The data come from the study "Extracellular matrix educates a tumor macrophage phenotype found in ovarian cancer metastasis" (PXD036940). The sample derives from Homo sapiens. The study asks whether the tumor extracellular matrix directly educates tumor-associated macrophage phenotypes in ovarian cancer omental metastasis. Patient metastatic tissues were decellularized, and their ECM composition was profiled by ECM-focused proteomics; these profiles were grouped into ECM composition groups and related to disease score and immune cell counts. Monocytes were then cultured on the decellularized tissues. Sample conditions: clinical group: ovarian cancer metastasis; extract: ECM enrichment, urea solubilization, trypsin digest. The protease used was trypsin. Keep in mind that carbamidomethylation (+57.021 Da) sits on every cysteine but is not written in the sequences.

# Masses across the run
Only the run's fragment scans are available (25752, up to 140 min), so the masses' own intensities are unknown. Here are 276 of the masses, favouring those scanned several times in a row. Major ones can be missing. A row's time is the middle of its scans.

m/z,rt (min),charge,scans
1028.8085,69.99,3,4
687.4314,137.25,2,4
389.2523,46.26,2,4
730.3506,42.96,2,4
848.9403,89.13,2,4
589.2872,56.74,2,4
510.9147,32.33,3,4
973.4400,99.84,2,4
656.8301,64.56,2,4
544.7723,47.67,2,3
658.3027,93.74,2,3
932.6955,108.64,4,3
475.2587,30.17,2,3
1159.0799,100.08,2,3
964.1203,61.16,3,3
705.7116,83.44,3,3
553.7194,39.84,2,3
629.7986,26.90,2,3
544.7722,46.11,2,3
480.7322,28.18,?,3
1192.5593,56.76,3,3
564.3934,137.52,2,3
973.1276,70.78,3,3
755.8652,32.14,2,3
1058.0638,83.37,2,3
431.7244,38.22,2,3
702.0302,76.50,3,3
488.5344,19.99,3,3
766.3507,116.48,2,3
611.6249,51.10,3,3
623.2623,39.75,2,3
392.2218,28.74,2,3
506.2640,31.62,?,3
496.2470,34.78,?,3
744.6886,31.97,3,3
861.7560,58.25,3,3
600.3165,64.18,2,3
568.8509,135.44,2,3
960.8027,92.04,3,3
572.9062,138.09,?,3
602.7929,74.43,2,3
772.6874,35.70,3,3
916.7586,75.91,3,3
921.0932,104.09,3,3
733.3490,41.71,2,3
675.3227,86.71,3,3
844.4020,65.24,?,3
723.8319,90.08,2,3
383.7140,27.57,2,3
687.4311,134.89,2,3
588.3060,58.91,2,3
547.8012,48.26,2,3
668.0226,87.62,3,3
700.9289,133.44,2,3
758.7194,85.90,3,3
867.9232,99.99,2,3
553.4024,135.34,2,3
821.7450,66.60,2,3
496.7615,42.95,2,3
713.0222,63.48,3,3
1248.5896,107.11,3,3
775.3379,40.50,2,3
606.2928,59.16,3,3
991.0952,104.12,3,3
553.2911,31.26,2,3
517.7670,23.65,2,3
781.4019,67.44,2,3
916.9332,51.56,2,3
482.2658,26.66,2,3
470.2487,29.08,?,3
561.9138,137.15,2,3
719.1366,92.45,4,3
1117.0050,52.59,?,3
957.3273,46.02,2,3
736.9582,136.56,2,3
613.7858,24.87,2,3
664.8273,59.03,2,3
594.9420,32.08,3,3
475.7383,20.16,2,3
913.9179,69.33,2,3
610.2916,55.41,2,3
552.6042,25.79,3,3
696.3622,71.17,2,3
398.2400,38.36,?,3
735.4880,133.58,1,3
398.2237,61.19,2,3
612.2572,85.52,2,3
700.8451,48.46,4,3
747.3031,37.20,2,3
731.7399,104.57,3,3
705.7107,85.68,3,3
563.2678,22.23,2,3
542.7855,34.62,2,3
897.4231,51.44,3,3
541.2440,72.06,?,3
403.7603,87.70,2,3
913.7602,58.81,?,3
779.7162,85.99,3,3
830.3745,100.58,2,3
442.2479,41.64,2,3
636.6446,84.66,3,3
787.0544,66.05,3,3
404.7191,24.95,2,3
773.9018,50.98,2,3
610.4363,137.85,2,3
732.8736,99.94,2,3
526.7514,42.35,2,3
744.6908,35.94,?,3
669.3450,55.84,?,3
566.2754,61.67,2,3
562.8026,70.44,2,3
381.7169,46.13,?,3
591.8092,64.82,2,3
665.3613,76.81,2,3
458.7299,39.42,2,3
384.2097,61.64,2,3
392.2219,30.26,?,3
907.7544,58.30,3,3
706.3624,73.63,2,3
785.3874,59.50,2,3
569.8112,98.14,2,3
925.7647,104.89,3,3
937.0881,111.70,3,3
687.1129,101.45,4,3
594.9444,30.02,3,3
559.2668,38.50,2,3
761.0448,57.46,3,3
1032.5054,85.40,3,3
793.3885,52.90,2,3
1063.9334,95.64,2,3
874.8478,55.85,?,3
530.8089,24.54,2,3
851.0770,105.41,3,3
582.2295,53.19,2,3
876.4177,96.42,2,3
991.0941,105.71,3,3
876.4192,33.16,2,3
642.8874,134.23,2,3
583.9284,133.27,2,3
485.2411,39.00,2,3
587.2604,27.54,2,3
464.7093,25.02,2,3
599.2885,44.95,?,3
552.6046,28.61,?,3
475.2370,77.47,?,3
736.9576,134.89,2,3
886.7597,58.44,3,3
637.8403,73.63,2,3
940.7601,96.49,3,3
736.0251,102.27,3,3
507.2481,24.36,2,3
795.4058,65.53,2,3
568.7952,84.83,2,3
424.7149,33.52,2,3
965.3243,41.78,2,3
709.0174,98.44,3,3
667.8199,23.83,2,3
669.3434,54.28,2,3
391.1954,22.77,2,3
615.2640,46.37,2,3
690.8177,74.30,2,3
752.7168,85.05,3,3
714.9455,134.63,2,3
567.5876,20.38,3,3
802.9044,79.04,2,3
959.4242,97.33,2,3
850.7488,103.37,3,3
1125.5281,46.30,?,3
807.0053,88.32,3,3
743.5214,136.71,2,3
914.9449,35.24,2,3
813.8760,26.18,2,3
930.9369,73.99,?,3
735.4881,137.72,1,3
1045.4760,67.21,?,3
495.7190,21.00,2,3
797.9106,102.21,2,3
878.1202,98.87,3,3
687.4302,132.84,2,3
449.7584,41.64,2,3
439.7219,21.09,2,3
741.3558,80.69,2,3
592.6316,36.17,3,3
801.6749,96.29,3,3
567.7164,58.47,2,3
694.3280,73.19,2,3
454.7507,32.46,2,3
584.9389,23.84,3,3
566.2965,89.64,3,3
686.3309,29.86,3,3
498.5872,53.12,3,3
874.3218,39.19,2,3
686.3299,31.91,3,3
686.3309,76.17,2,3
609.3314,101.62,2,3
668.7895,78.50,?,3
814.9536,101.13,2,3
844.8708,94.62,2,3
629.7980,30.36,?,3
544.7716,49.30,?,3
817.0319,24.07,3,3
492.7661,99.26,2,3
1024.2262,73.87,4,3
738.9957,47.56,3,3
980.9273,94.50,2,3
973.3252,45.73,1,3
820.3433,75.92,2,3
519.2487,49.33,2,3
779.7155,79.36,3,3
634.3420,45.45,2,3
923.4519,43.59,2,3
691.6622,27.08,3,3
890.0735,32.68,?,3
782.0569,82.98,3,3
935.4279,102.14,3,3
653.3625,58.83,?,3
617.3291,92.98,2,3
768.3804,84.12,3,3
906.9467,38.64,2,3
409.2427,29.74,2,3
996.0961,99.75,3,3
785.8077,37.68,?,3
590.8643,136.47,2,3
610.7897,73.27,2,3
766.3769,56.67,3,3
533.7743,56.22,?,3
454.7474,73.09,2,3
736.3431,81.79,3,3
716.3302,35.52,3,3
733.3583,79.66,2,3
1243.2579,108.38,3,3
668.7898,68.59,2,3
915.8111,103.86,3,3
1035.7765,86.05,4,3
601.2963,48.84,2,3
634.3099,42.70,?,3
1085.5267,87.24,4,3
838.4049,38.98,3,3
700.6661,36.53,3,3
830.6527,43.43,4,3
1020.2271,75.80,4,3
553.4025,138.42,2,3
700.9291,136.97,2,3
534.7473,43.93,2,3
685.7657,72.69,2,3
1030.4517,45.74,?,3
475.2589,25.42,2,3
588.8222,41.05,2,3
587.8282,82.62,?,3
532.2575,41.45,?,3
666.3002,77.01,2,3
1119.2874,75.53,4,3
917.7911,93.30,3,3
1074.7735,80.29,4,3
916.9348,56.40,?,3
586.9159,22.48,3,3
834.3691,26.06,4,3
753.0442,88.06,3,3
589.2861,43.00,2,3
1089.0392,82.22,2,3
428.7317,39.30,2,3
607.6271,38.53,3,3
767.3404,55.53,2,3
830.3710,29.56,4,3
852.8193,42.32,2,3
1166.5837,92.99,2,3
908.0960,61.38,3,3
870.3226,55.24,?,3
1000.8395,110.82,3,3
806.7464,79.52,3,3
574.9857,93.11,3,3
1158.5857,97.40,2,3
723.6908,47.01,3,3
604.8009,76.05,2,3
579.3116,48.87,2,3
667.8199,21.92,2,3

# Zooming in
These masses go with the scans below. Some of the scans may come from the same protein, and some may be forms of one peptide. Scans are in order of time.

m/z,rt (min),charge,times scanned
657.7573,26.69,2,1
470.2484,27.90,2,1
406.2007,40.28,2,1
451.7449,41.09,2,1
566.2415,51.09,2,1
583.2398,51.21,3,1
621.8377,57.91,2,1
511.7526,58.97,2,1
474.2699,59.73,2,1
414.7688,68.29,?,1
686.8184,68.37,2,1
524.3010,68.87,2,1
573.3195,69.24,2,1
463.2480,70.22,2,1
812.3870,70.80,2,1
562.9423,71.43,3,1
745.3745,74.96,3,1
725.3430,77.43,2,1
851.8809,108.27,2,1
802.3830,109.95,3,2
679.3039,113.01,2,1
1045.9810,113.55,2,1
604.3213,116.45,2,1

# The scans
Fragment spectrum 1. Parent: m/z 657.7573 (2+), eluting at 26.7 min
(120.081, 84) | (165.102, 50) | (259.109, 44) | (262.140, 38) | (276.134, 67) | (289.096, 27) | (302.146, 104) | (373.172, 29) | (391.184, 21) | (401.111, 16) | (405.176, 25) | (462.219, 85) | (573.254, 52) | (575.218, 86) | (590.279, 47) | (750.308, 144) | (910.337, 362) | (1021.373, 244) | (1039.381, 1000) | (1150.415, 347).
Sequence: FQECCQAEDK (99%)
From: Albumin (ALB, P02769, Bos taurus), a common contaminant
Peak identities:
imm(F): 120.081
b2-NH3: 259.109
y2: 262.140
b2: 276.134
int CQ: 289.096
y3-H2O: 373.172
y3: 391.184
b3: 405.176
y4: 462.219
y5-NH3: 573.254
y9-H2O++: 575.218
y5: 590.279
y6: 750.308
y7: 910.337
y8-H2O: 1021.373
y8: 1039.381

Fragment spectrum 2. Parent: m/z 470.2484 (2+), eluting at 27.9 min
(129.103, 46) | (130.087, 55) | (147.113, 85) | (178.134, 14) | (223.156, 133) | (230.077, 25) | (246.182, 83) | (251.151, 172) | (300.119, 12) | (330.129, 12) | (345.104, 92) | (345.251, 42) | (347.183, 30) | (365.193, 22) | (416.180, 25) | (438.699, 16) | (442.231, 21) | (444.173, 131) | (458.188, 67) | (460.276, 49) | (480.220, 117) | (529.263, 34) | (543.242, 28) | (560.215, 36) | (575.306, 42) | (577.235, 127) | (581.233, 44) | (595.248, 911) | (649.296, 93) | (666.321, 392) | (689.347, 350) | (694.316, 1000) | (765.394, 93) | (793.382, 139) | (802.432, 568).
Sequence: HLNDDVVK (99%)
From: Caveolin-1 (CAV1, Q03135)
Peak identities:
y1-H2O: 129.103
y1-NH3: 130.087
y1: 147.113
a2: 223.156
int ND: 230.077
y2: 246.182
b2: 251.151
int DDV: 330.129
int NDD: 345.104
y3: 345.251
b3-H2O: 347.183
b3: 365.193
int NDDV: 444.173
int LNDD: 458.188
y4: 460.276
b4: 480.220
y5: 575.306
b5-H2O: 577.235
b5: 595.248
a6: 666.321
y6: 689.347
b6: 694.316
a7: 765.394
b7: 793.382
y7: 802.432

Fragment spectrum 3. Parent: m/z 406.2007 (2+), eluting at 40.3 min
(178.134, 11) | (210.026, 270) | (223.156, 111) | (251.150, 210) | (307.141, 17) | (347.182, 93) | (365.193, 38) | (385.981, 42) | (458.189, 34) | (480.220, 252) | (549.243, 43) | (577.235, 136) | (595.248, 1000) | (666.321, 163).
Relative to scan 2, the neutral mass is about 128.10 Da lighter. Recurring here: that scan's b2, b3, b4 and b5.
Sequence: HLNDDVV (90%)
From: Caveolin-1 (CAV1, Q03135)
Peak identities:
a2: 223.156
b2: 251.150
b3-H2O: 347.182
b3: 365.193
int LNDD: 458.189
b4: 480.220
b5-H2O: 577.235
b5: 595.248

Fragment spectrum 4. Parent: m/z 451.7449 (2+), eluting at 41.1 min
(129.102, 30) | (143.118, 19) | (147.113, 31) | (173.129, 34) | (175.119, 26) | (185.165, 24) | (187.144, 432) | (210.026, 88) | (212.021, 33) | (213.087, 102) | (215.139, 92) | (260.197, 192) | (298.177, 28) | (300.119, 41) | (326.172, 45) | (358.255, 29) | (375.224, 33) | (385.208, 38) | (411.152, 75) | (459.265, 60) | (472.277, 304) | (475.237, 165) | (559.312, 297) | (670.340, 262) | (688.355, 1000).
Sequence: TLESPDIK (99%)
From: NADH-cytochrome b5 reductase 3 (CYB5R3, P00387)
Peak identities:
y1-H2O: 129.102
y1: 147.113
a2: 187.144
int PD: 213.087
b2: 215.139
y2: 260.197
int SPD: 300.119
b3-H2O: 326.172
y3: 375.224
y4: 472.277
y5: 559.312
y6-H2O: 670.340
y6: 688.355

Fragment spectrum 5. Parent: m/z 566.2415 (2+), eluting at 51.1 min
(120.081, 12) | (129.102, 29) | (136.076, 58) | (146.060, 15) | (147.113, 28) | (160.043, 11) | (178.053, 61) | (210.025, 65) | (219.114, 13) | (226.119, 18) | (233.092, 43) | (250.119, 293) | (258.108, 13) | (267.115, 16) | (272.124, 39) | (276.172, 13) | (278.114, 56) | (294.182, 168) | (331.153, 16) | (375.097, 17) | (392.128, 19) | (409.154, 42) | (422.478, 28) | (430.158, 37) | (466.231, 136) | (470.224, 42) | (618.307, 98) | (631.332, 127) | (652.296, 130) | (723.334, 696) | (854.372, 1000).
Sequence: NYMAADGDFK (99%)
From: Galectin-1 (LGALS1, P09382)
Peak identities:
imm(F): 120.081
y1-H2O: 129.102
imm(Y): 136.076
y1: 147.113
a2: 250.119
int AAD: 258.108
y2-H2O: 276.172
b2: 278.114
y2: 294.182
b3-NH3: 392.128
b3: 409.154
y4: 466.231
y6: 652.296
y7: 723.334
y8: 854.372

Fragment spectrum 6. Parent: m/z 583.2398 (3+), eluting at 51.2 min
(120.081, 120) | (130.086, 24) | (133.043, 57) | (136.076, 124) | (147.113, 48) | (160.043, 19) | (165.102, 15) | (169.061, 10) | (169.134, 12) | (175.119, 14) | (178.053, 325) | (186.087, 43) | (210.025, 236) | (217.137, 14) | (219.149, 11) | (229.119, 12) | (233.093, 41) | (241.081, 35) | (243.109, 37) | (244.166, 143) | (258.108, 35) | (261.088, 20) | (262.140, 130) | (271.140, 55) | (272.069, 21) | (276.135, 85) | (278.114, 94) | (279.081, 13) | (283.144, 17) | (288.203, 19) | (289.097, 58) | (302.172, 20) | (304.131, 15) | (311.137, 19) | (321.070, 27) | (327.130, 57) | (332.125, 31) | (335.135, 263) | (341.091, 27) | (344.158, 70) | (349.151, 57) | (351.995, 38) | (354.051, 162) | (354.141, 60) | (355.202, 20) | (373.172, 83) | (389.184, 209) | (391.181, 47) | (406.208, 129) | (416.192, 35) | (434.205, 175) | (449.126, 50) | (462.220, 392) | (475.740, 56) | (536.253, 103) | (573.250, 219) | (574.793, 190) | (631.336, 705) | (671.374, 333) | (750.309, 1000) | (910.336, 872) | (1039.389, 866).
Against scan 1, the neutral mass is about 433.20 Da heavier. The peaks in common include that scan's y2, y3, y4, y6, y7 and y8.
Sequence: YNGVFQECCQAEDK (99%)
From: Albumin (ALB, P02769, Bos taurus), a common contaminant
Peak identities:
imm(F): 120.081
y1-NH3: 130.086
imm(C(cam)): 133.043
imm(Y): 136.076
y1: 147.113
int QE: 258.108
b2-NH3: 261.088
y2: 262.140
int NGV: 271.140
int FQ: 276.135
b2: 278.114
int CQ: 289.097
int CC: 321.070
b3: 335.135
y3-H2O: 373.172
y3: 391.181
a4: 406.208
b4-H2O: 416.192
b4: 434.205
int CCQ: 449.126
y4: 462.220
y5-NH3: 573.250
y6: 750.309
y7: 910.336
y8: 1039.389

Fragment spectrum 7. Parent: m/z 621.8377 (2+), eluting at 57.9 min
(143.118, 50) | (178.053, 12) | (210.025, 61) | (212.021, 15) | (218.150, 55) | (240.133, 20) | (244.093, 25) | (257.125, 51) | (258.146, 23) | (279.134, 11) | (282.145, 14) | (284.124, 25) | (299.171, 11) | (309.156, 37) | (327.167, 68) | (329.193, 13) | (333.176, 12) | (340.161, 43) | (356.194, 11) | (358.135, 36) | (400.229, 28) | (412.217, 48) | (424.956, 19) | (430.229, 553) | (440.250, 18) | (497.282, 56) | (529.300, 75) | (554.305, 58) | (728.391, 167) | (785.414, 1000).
Sequence: GLSSLGAQVPDAK (99%)
From: Dolichyl-diphosphooligosaccharide--protein glycosyltransferase subunit 2 (RPN2, P04844)
Peak identities:
a2: 143.118
y2: 218.150
b3-H2O: 240.133
int GAQ: 257.125
b3: 258.146
int PDA: 284.124
int AQV: 299.171
b4-H2O: 327.167
y3: 333.176
int GAQV: 356.194
y4-H2O: 412.217
y4: 430.229
b5-H2O: 440.250
y5: 529.300
y7: 728.391
y8: 785.414

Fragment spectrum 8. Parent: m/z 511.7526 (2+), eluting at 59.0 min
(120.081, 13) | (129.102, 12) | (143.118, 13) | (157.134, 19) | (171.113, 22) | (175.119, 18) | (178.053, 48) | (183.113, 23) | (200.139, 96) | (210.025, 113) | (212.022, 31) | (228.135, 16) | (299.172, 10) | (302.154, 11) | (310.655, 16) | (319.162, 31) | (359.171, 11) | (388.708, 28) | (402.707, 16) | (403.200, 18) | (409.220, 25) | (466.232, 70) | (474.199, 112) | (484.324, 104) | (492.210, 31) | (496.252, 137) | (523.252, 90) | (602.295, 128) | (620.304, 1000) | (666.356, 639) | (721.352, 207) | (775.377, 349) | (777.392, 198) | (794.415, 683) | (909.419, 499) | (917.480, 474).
Sequence: LGMTPGFGDK (99%)
From: Glutamate dehydrogenase 1, mitochondrial (GLUD1, P00367)
Peak identities:
imm(F): 120.081
y1-H2O: 129.102
a2: 143.118
b2: 171.113
b3: 302.154
y6++: 310.655
y3: 319.162
int PGFG: 359.171
b4: 403.200
y4: 466.232
int PGFGD: 474.199
y5: 523.252
y6-H2O: 602.295
y6: 620.304
y7: 721.352
y9: 909.419

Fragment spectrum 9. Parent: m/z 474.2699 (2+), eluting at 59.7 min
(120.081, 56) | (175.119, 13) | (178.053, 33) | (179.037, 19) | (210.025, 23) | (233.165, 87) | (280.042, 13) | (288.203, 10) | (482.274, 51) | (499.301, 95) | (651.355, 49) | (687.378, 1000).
Sequence: IFQGQINK (25%)
From: Adenylate cyclase type 10 (ADCY10, Q96PN6), if the peptide is right
Peak identities:
imm(F): 120.081
a2: 233.165
b6: 687.378

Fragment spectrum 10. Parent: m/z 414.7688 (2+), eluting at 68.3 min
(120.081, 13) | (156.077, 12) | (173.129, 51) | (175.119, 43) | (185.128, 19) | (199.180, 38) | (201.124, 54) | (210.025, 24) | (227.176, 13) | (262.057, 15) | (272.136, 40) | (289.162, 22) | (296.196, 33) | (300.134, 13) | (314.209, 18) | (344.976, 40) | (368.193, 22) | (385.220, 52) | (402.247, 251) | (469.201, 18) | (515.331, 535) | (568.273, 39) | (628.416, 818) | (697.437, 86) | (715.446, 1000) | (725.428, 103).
Sequence: LSLILNR (90%) / LSLIINR (5%)
The sequence fits with Ile and with Leu.
From: Albumin (ALB, P02769, Bos taurus) (or a close relative), a common contaminant
Peak identities for the first candidate:
a2: 173.129
y1: 175.119
int LI-CO: 199.180
b2: 201.124
int LI: 227.176
y2-NH3: 272.136
y2: 289.162
b3-H2O: 296.196
b3: 314.209
y3-NH3: 385.220
y3: 402.247
y4: 515.331
y5: 628.416
y6-H2O: 697.437
y6: 715.446

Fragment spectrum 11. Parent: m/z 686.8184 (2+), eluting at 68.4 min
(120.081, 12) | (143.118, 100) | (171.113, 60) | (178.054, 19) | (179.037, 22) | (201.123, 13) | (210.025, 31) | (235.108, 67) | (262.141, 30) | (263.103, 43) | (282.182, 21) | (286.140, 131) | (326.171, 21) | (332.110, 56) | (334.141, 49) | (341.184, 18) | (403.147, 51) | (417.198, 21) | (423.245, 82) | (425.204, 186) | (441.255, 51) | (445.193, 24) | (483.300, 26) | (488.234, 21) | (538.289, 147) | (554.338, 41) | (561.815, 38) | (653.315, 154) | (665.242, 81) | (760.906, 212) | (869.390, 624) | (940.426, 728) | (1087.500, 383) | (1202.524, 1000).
Sequence: AVDFASEDIYDK (99%)
From: Very-long-chain 3-oxoacyl-CoA reductase (HSD17B12, Q53GQ0)
Peak identities:
imm(F): 120.081
a2: 143.118
b2: 171.113
int DF-CO: 235.108
y2: 262.141
int DF: 263.103
b3: 286.140
int SED: 332.110
int DFA: 334.141
int ASED: 403.147
y3: 425.204
int SEDI: 445.193
y4: 538.289
y5: 653.315
y7: 869.390
y8: 940.426
y9: 1087.500
y10: 1202.524

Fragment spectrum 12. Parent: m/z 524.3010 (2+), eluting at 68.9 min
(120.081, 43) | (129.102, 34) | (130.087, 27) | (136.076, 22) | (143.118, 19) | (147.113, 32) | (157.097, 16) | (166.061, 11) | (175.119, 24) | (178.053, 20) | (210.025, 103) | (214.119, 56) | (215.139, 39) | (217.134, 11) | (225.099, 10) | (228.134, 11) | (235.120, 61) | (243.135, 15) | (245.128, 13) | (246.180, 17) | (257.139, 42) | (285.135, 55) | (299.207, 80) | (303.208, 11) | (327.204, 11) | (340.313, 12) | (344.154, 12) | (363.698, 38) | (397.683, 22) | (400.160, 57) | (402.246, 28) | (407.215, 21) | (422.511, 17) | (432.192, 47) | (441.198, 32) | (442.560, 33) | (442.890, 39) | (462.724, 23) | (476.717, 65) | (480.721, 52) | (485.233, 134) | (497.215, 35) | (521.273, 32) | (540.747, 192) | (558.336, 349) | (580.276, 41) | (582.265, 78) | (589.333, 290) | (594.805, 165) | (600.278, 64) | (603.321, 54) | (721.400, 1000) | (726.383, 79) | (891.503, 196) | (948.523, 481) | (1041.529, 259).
Sequence: VGGIYGVLNR (99%)
From: Elongation factor 2 (EEF2, P13639)
Peak identities:
a2: 129.102
imm(Y): 136.076
b2: 157.097
y1: 175.119
b3: 214.119
int LN: 228.134
a4: 299.207
b4: 327.204
y3: 402.246
y5: 558.336
y6: 721.400
y8: 891.503
y9: 948.523

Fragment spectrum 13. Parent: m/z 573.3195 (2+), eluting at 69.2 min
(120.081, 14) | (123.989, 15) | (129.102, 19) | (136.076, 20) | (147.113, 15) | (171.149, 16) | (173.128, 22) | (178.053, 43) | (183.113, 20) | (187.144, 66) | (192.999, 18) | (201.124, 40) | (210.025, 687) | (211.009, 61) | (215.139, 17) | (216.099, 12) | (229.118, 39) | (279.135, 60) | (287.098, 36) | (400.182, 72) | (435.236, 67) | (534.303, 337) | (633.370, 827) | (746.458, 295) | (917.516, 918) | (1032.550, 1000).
Sequence: IDGNLVVRPY (99%)
From: NADH-cytochrome b5 reductase 3 (CYB5R3, P00387)
Peak identities:
imm(Y): 136.076
a2: 201.124
b2: 229.118
y2: 279.135
int DGN: 287.098
b4: 400.182
y3: 435.236
y4: 534.303
y5: 633.370
y6: 746.458
y8: 917.516
y9: 1032.550

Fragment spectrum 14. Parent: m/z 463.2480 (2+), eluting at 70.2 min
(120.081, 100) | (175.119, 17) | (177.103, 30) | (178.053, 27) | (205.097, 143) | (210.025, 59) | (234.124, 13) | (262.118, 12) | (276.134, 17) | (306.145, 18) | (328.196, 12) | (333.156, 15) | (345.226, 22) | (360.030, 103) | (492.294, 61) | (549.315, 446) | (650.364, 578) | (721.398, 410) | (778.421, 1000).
Sequence: FGATGFLGR (99%)
From: NADH dehydrogenase [ubiquinone] 1 alpha subcomplex subunit 9, mitochondrial (NDUFA9, Q16795)
Peak identities:
imm(F): 120.081
y1: 175.119
a2: 177.103
b2: 205.097
b3: 276.134
int TGF: 306.145
y3-NH3: 328.196
y3: 345.226
y4: 492.294
y5: 549.315
y6: 650.364
y7: 721.398
y8: 778.421

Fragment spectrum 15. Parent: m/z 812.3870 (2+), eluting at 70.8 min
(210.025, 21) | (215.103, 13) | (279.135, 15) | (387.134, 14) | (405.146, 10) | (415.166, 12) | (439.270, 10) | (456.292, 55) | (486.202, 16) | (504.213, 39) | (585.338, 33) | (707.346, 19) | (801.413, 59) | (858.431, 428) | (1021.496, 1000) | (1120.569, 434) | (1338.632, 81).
Sequence: VDASMVYGSEEPLAR (99%)
From: Myeloperoxidase (MPO, P05164)
Peak identities:
b2: 215.103
int DASM: 405.146
y4-NH3: 439.270
y4: 456.292
b5-H2O: 486.202
b5: 504.213
y5: 585.338
y7: 801.413
y8: 858.431
y9: 1021.496
y10: 1120.569
y12: 1338.632

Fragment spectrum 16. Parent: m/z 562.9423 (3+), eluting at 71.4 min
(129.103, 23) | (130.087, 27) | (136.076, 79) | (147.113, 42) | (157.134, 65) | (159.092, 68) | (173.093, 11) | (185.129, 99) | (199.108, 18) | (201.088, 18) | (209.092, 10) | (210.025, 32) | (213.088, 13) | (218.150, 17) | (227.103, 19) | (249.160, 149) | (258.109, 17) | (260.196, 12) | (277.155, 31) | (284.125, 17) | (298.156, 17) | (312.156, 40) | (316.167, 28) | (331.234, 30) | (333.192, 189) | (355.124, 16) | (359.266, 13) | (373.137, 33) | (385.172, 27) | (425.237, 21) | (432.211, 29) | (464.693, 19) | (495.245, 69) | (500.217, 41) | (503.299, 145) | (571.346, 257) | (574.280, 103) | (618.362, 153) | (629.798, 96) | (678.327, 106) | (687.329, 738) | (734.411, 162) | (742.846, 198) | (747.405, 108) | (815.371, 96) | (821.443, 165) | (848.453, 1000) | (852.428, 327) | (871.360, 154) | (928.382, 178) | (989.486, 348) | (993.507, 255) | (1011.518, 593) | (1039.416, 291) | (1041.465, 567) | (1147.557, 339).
Sequence: IAEPEGTHSFDGIWK (99%)
From: Caveolin-1 (CAV1, Q03135)
Peak identities:
y1-H2O: 129.103
y1-NH3: 130.087
y1: 147.113
a2: 157.134
imm(W): 159.092
b2: 185.129
int PEG: 284.125
y2-NH3: 316.167
y2: 333.192
int PEGT: 385.172
y8++: 495.245
y4: 503.299
y10++: 574.280
y11-H2O++: 629.798
y12-H2O++: 678.327
y12++: 687.329
y13-H2O++: 742.846
y7: 852.428
y8: 989.486
y10: 1147.557

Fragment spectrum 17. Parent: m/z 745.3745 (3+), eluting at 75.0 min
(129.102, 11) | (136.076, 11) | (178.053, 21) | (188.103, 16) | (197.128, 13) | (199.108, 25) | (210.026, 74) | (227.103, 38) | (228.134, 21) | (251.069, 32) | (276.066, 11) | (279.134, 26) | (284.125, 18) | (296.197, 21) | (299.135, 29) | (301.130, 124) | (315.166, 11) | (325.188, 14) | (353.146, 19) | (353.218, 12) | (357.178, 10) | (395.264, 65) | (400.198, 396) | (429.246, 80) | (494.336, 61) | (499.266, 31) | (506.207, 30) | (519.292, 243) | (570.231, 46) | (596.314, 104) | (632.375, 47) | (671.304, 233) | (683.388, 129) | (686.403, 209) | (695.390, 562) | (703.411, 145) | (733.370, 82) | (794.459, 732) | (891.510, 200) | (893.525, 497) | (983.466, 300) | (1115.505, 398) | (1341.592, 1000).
Sequence: YHVPVVVVPEGSASDTHEQAI (90%)
From: Dolichyl-diphosphooligosaccharide--protein glycosyltransferase subunit 2 (RPN2, P04844)
Peak identities:
imm(Y): 136.076
int VP: 197.128
int PE-CO: 199.108
int PE: 227.103
int PEG: 284.125
int VPV: 296.197
b2: 301.130
int VPVV: 395.264
b3: 400.198
int PVVVV: 494.336
b5: 596.314
y13++: 671.304
b6: 695.390
b7: 794.459
b8: 893.525
y11: 1115.505
y13: 1341.592

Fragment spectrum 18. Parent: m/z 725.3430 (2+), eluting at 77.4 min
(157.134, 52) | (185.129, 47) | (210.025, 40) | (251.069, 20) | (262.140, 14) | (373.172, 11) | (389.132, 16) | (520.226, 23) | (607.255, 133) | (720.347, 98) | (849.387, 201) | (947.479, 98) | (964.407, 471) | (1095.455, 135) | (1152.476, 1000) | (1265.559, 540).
Sequence: AILGMDELSEEDK (99%)
From: ATP synthase F(1) complex subunit beta, mitochondrial (ATP5F1B, P06576)
Peak identities:
a2: 157.134
b2: 185.129
y2: 262.140
y3-H2O: 373.172
y4: 520.226
y5: 607.255
y6: 720.347
y7: 849.387
y8: 964.407
y9: 1095.455
y10: 1152.476
y11: 1265.559

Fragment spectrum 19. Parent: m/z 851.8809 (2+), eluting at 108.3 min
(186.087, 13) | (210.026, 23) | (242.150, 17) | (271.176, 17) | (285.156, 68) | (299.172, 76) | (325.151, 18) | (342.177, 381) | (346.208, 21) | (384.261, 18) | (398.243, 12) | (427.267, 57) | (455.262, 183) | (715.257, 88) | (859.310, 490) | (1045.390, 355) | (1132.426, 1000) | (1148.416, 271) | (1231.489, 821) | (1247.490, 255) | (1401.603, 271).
Sequence: EEPGGCTQMAWGPPGK at M+1 (35%)
From: Xin actin-binding repeat-containing protein 1 (XIRP1, Q702N8), if the peptide is right
Peak identities:
y4: 398.243
y5: 455.262
b8: 859.310
b11: 1247.490

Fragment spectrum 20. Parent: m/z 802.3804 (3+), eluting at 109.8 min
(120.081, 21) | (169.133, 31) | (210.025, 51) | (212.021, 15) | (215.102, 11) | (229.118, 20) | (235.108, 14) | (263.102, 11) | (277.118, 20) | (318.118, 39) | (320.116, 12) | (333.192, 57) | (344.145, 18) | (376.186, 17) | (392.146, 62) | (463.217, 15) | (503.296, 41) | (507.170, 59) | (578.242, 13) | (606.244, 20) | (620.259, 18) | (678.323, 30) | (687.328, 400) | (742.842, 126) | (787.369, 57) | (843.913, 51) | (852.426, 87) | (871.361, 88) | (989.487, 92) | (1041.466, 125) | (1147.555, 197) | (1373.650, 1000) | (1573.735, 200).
Relative to scan 16, the neutral mass is about 718.31 Da heavier. Recurring here: that scan's y2, y4, y7, y8, y10 and y12++.
Sequence: IDFEDVIAEPEGTHSFDGIWK (99%)
From: Caveolin-1 (CAV1, Q03135)
Peak identities:
imm(F): 120.081
int DV: 215.102
b2: 229.118
int SF: 235.108
int DF: 263.102
int FE: 277.118
y2: 333.192
int EDV: 344.145
b3: 376.186
int DFE: 392.146
y4: 503.296
int DFED: 507.170
b5: 620.259
y12-H2O++: 678.323
y12++: 687.328
y13-H2O++: 742.842
y14++: 787.369
y15++: 843.913
y7: 852.426
y8: 989.487
y10: 1147.555
y12: 1373.650
y14: 1573.735

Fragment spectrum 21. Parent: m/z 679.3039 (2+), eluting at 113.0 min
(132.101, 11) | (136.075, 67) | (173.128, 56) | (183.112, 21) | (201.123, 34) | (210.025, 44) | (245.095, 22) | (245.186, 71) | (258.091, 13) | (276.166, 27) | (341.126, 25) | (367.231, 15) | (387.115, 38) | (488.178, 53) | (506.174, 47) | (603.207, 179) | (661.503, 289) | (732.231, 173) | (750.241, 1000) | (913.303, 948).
Sequence: M(ox)PCTEDYLSLI (85%) / MP(ox)CTEDYLSLI (15%)
The fragments leave the site open.
From: Albumin (ALB, P02769, Bos taurus), a common contaminant
Peak identities for the first candidate:
y1: 132.101
imm(Y): 136.075
int LS-CO: 173.128
int LS-H2O: 183.112
int LS: 201.123
b2: 245.095
y2: 245.186
int PC: 258.091
b3-CH4SO: 341.126
b3-H2O: 387.115
int PCTE: 488.178
b4: 506.174
int PCTED: 603.207
b6-H2O: 732.231
b6: 750.241
b7: 913.303

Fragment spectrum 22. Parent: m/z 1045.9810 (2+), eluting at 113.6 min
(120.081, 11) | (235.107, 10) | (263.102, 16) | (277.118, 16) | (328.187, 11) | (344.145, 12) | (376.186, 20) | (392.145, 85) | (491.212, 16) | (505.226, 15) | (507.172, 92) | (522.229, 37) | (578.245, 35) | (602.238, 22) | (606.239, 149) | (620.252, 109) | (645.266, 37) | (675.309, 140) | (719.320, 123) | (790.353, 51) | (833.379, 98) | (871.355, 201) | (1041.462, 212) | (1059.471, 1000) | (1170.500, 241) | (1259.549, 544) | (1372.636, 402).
Against scan 20, the neutral mass is about 314.17 Da lighter. Shared peaks include that scan's b3 and b5. Shifted by that mass: scan 20's y8 to 675.309 (y6 here), y10 to 833.379 (y8 here), y12 to 1059.471 (y10 here), y14 to 1259.549 (y12 here).
Sequence: IDFEDVIAEPEGTHSFDGI (90%)
From: Caveolin-1 (CAV1, Q03135)
Peak identities:
imm(F): 120.081
int SF: 235.107
int DF: 263.102
int FE: 277.118
int DVI: 328.187
int EDV: 344.145
b3: 376.186
int DFE: 392.145
int FEDV: 491.212
b4: 505.226
int DFED: 507.172
int PEGTH: 522.229
b5-H2O: 602.238
b5: 620.252
y6: 675.309
b6: 719.320
y8: 833.379
y10-H2O: 1041.462
y10: 1059.471
y11-H2O: 1170.500
y12: 1259.549
y13: 1372.636

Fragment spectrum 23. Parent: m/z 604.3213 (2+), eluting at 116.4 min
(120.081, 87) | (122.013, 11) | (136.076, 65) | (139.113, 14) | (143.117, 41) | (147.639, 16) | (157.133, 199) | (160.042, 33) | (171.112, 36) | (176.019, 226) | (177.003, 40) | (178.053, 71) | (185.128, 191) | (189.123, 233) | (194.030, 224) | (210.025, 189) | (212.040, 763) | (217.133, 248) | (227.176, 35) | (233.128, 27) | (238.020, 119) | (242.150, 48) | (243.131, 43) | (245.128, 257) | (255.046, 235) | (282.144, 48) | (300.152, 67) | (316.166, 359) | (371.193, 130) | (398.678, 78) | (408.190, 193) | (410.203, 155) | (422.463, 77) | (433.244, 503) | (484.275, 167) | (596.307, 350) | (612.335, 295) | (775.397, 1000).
Sequence: ALEGLQYPFAV (98%)
From: Nidogen-1 (NID1, P14543)
Peak identities:
imm(F): 120.081
imm(Y): 136.076
a2: 157.133
y2-H2O: 171.112
b2: 185.128
y2: 189.123
int PF-CO: 217.133
int LQ: 242.150
int PF: 245.128
int LEG-H2O: 282.144
int LEG: 300.152
int PFA: 316.166
b4: 371.193
int YPF: 408.190
y4: 433.244
b5: 484.275
y5: 596.307
b6: 612.335
b7: 775.397

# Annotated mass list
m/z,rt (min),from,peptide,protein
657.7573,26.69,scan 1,FQECCQAEDK,"ALB of Bos taurus, a contaminant"
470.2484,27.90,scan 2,HLNDDVVK,CAV1
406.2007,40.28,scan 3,HLNDDVV,CAV1
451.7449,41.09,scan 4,TLESPDIK,CYB5R3
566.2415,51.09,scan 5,NYMAADGDFK,LGALS1
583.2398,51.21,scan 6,YNGVFQECCQAEDK,"ALB of Bos taurus, a contaminant"
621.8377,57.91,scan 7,GLSSLGAQVPDAK,RPN2
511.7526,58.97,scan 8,LGMTPGFGDK,GLUD1
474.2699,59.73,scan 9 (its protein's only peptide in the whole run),IFQGQINK (only a guess),"ADCY10, if the peptide is right (rests on one peptide)"
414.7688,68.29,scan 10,LSLILNR,"ALB of Bos taurus (or a close relative), a contaminant"
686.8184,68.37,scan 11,AVDFASEDIYDK,HSD17B12
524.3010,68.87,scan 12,VGGIYGVLNR,EEF2
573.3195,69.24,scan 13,IDGNLVVRPY,CYB5R3
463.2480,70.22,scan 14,FGATGFLGR,NDUFA9
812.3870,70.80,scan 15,VDASMVYGSEEPLAR,MPO
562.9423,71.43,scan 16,IAEPEGTHSFDGIWK,CAV1
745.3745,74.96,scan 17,YHVPVVVVPEGSASDTHEQAI,RPN2
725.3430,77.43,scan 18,AILGMDELSEEDK,ATP5F1B
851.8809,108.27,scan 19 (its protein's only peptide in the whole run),EEPGGCTQMAWGPPGK at M+1 (only a guess),"XIRP1, if the peptide is right (rests on one peptide)"
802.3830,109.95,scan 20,IDFEDVIAEPEGTHSFDGIWK,CAV1
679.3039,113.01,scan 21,M(ox)PCTEDYLSLI (site uncertain),"ALB of Bos taurus, a contaminant"
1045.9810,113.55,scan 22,IDFEDVIAEPEGTHSFDGI,CAV1
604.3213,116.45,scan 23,ALEGLQYPFAV,NID1

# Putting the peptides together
- Scans 1, 6, 10 and 21: 4 peptides of Albumin (ALB, P02769, Bos taurus), a common contaminant. These scans cover residues 184-197 and 469-482 of its 607 residues. 1 of the peptides could also come from a close relative.
- Scans 2, 3, 16, 20 and 22: 5 peptides of Caveolin-1 (CAV1, Q03135). These scans cover residues 58-86 of its 178 residues.
- Scans 4 and 13: 2 peptides of NADH-cytochrome b5 reductase 3 (CYB5R3, P00387). These scans cover residues 35-42 and 85-94 of its 301 residues.
- Scans 7 and 17: 2 peptides of Dolichyl-diphosphooligosaccharide--protein glycosyltransferase subunit 2 (RPN2, P04844). These scans cover residues 57-69 and 267-287 of its 631 residues.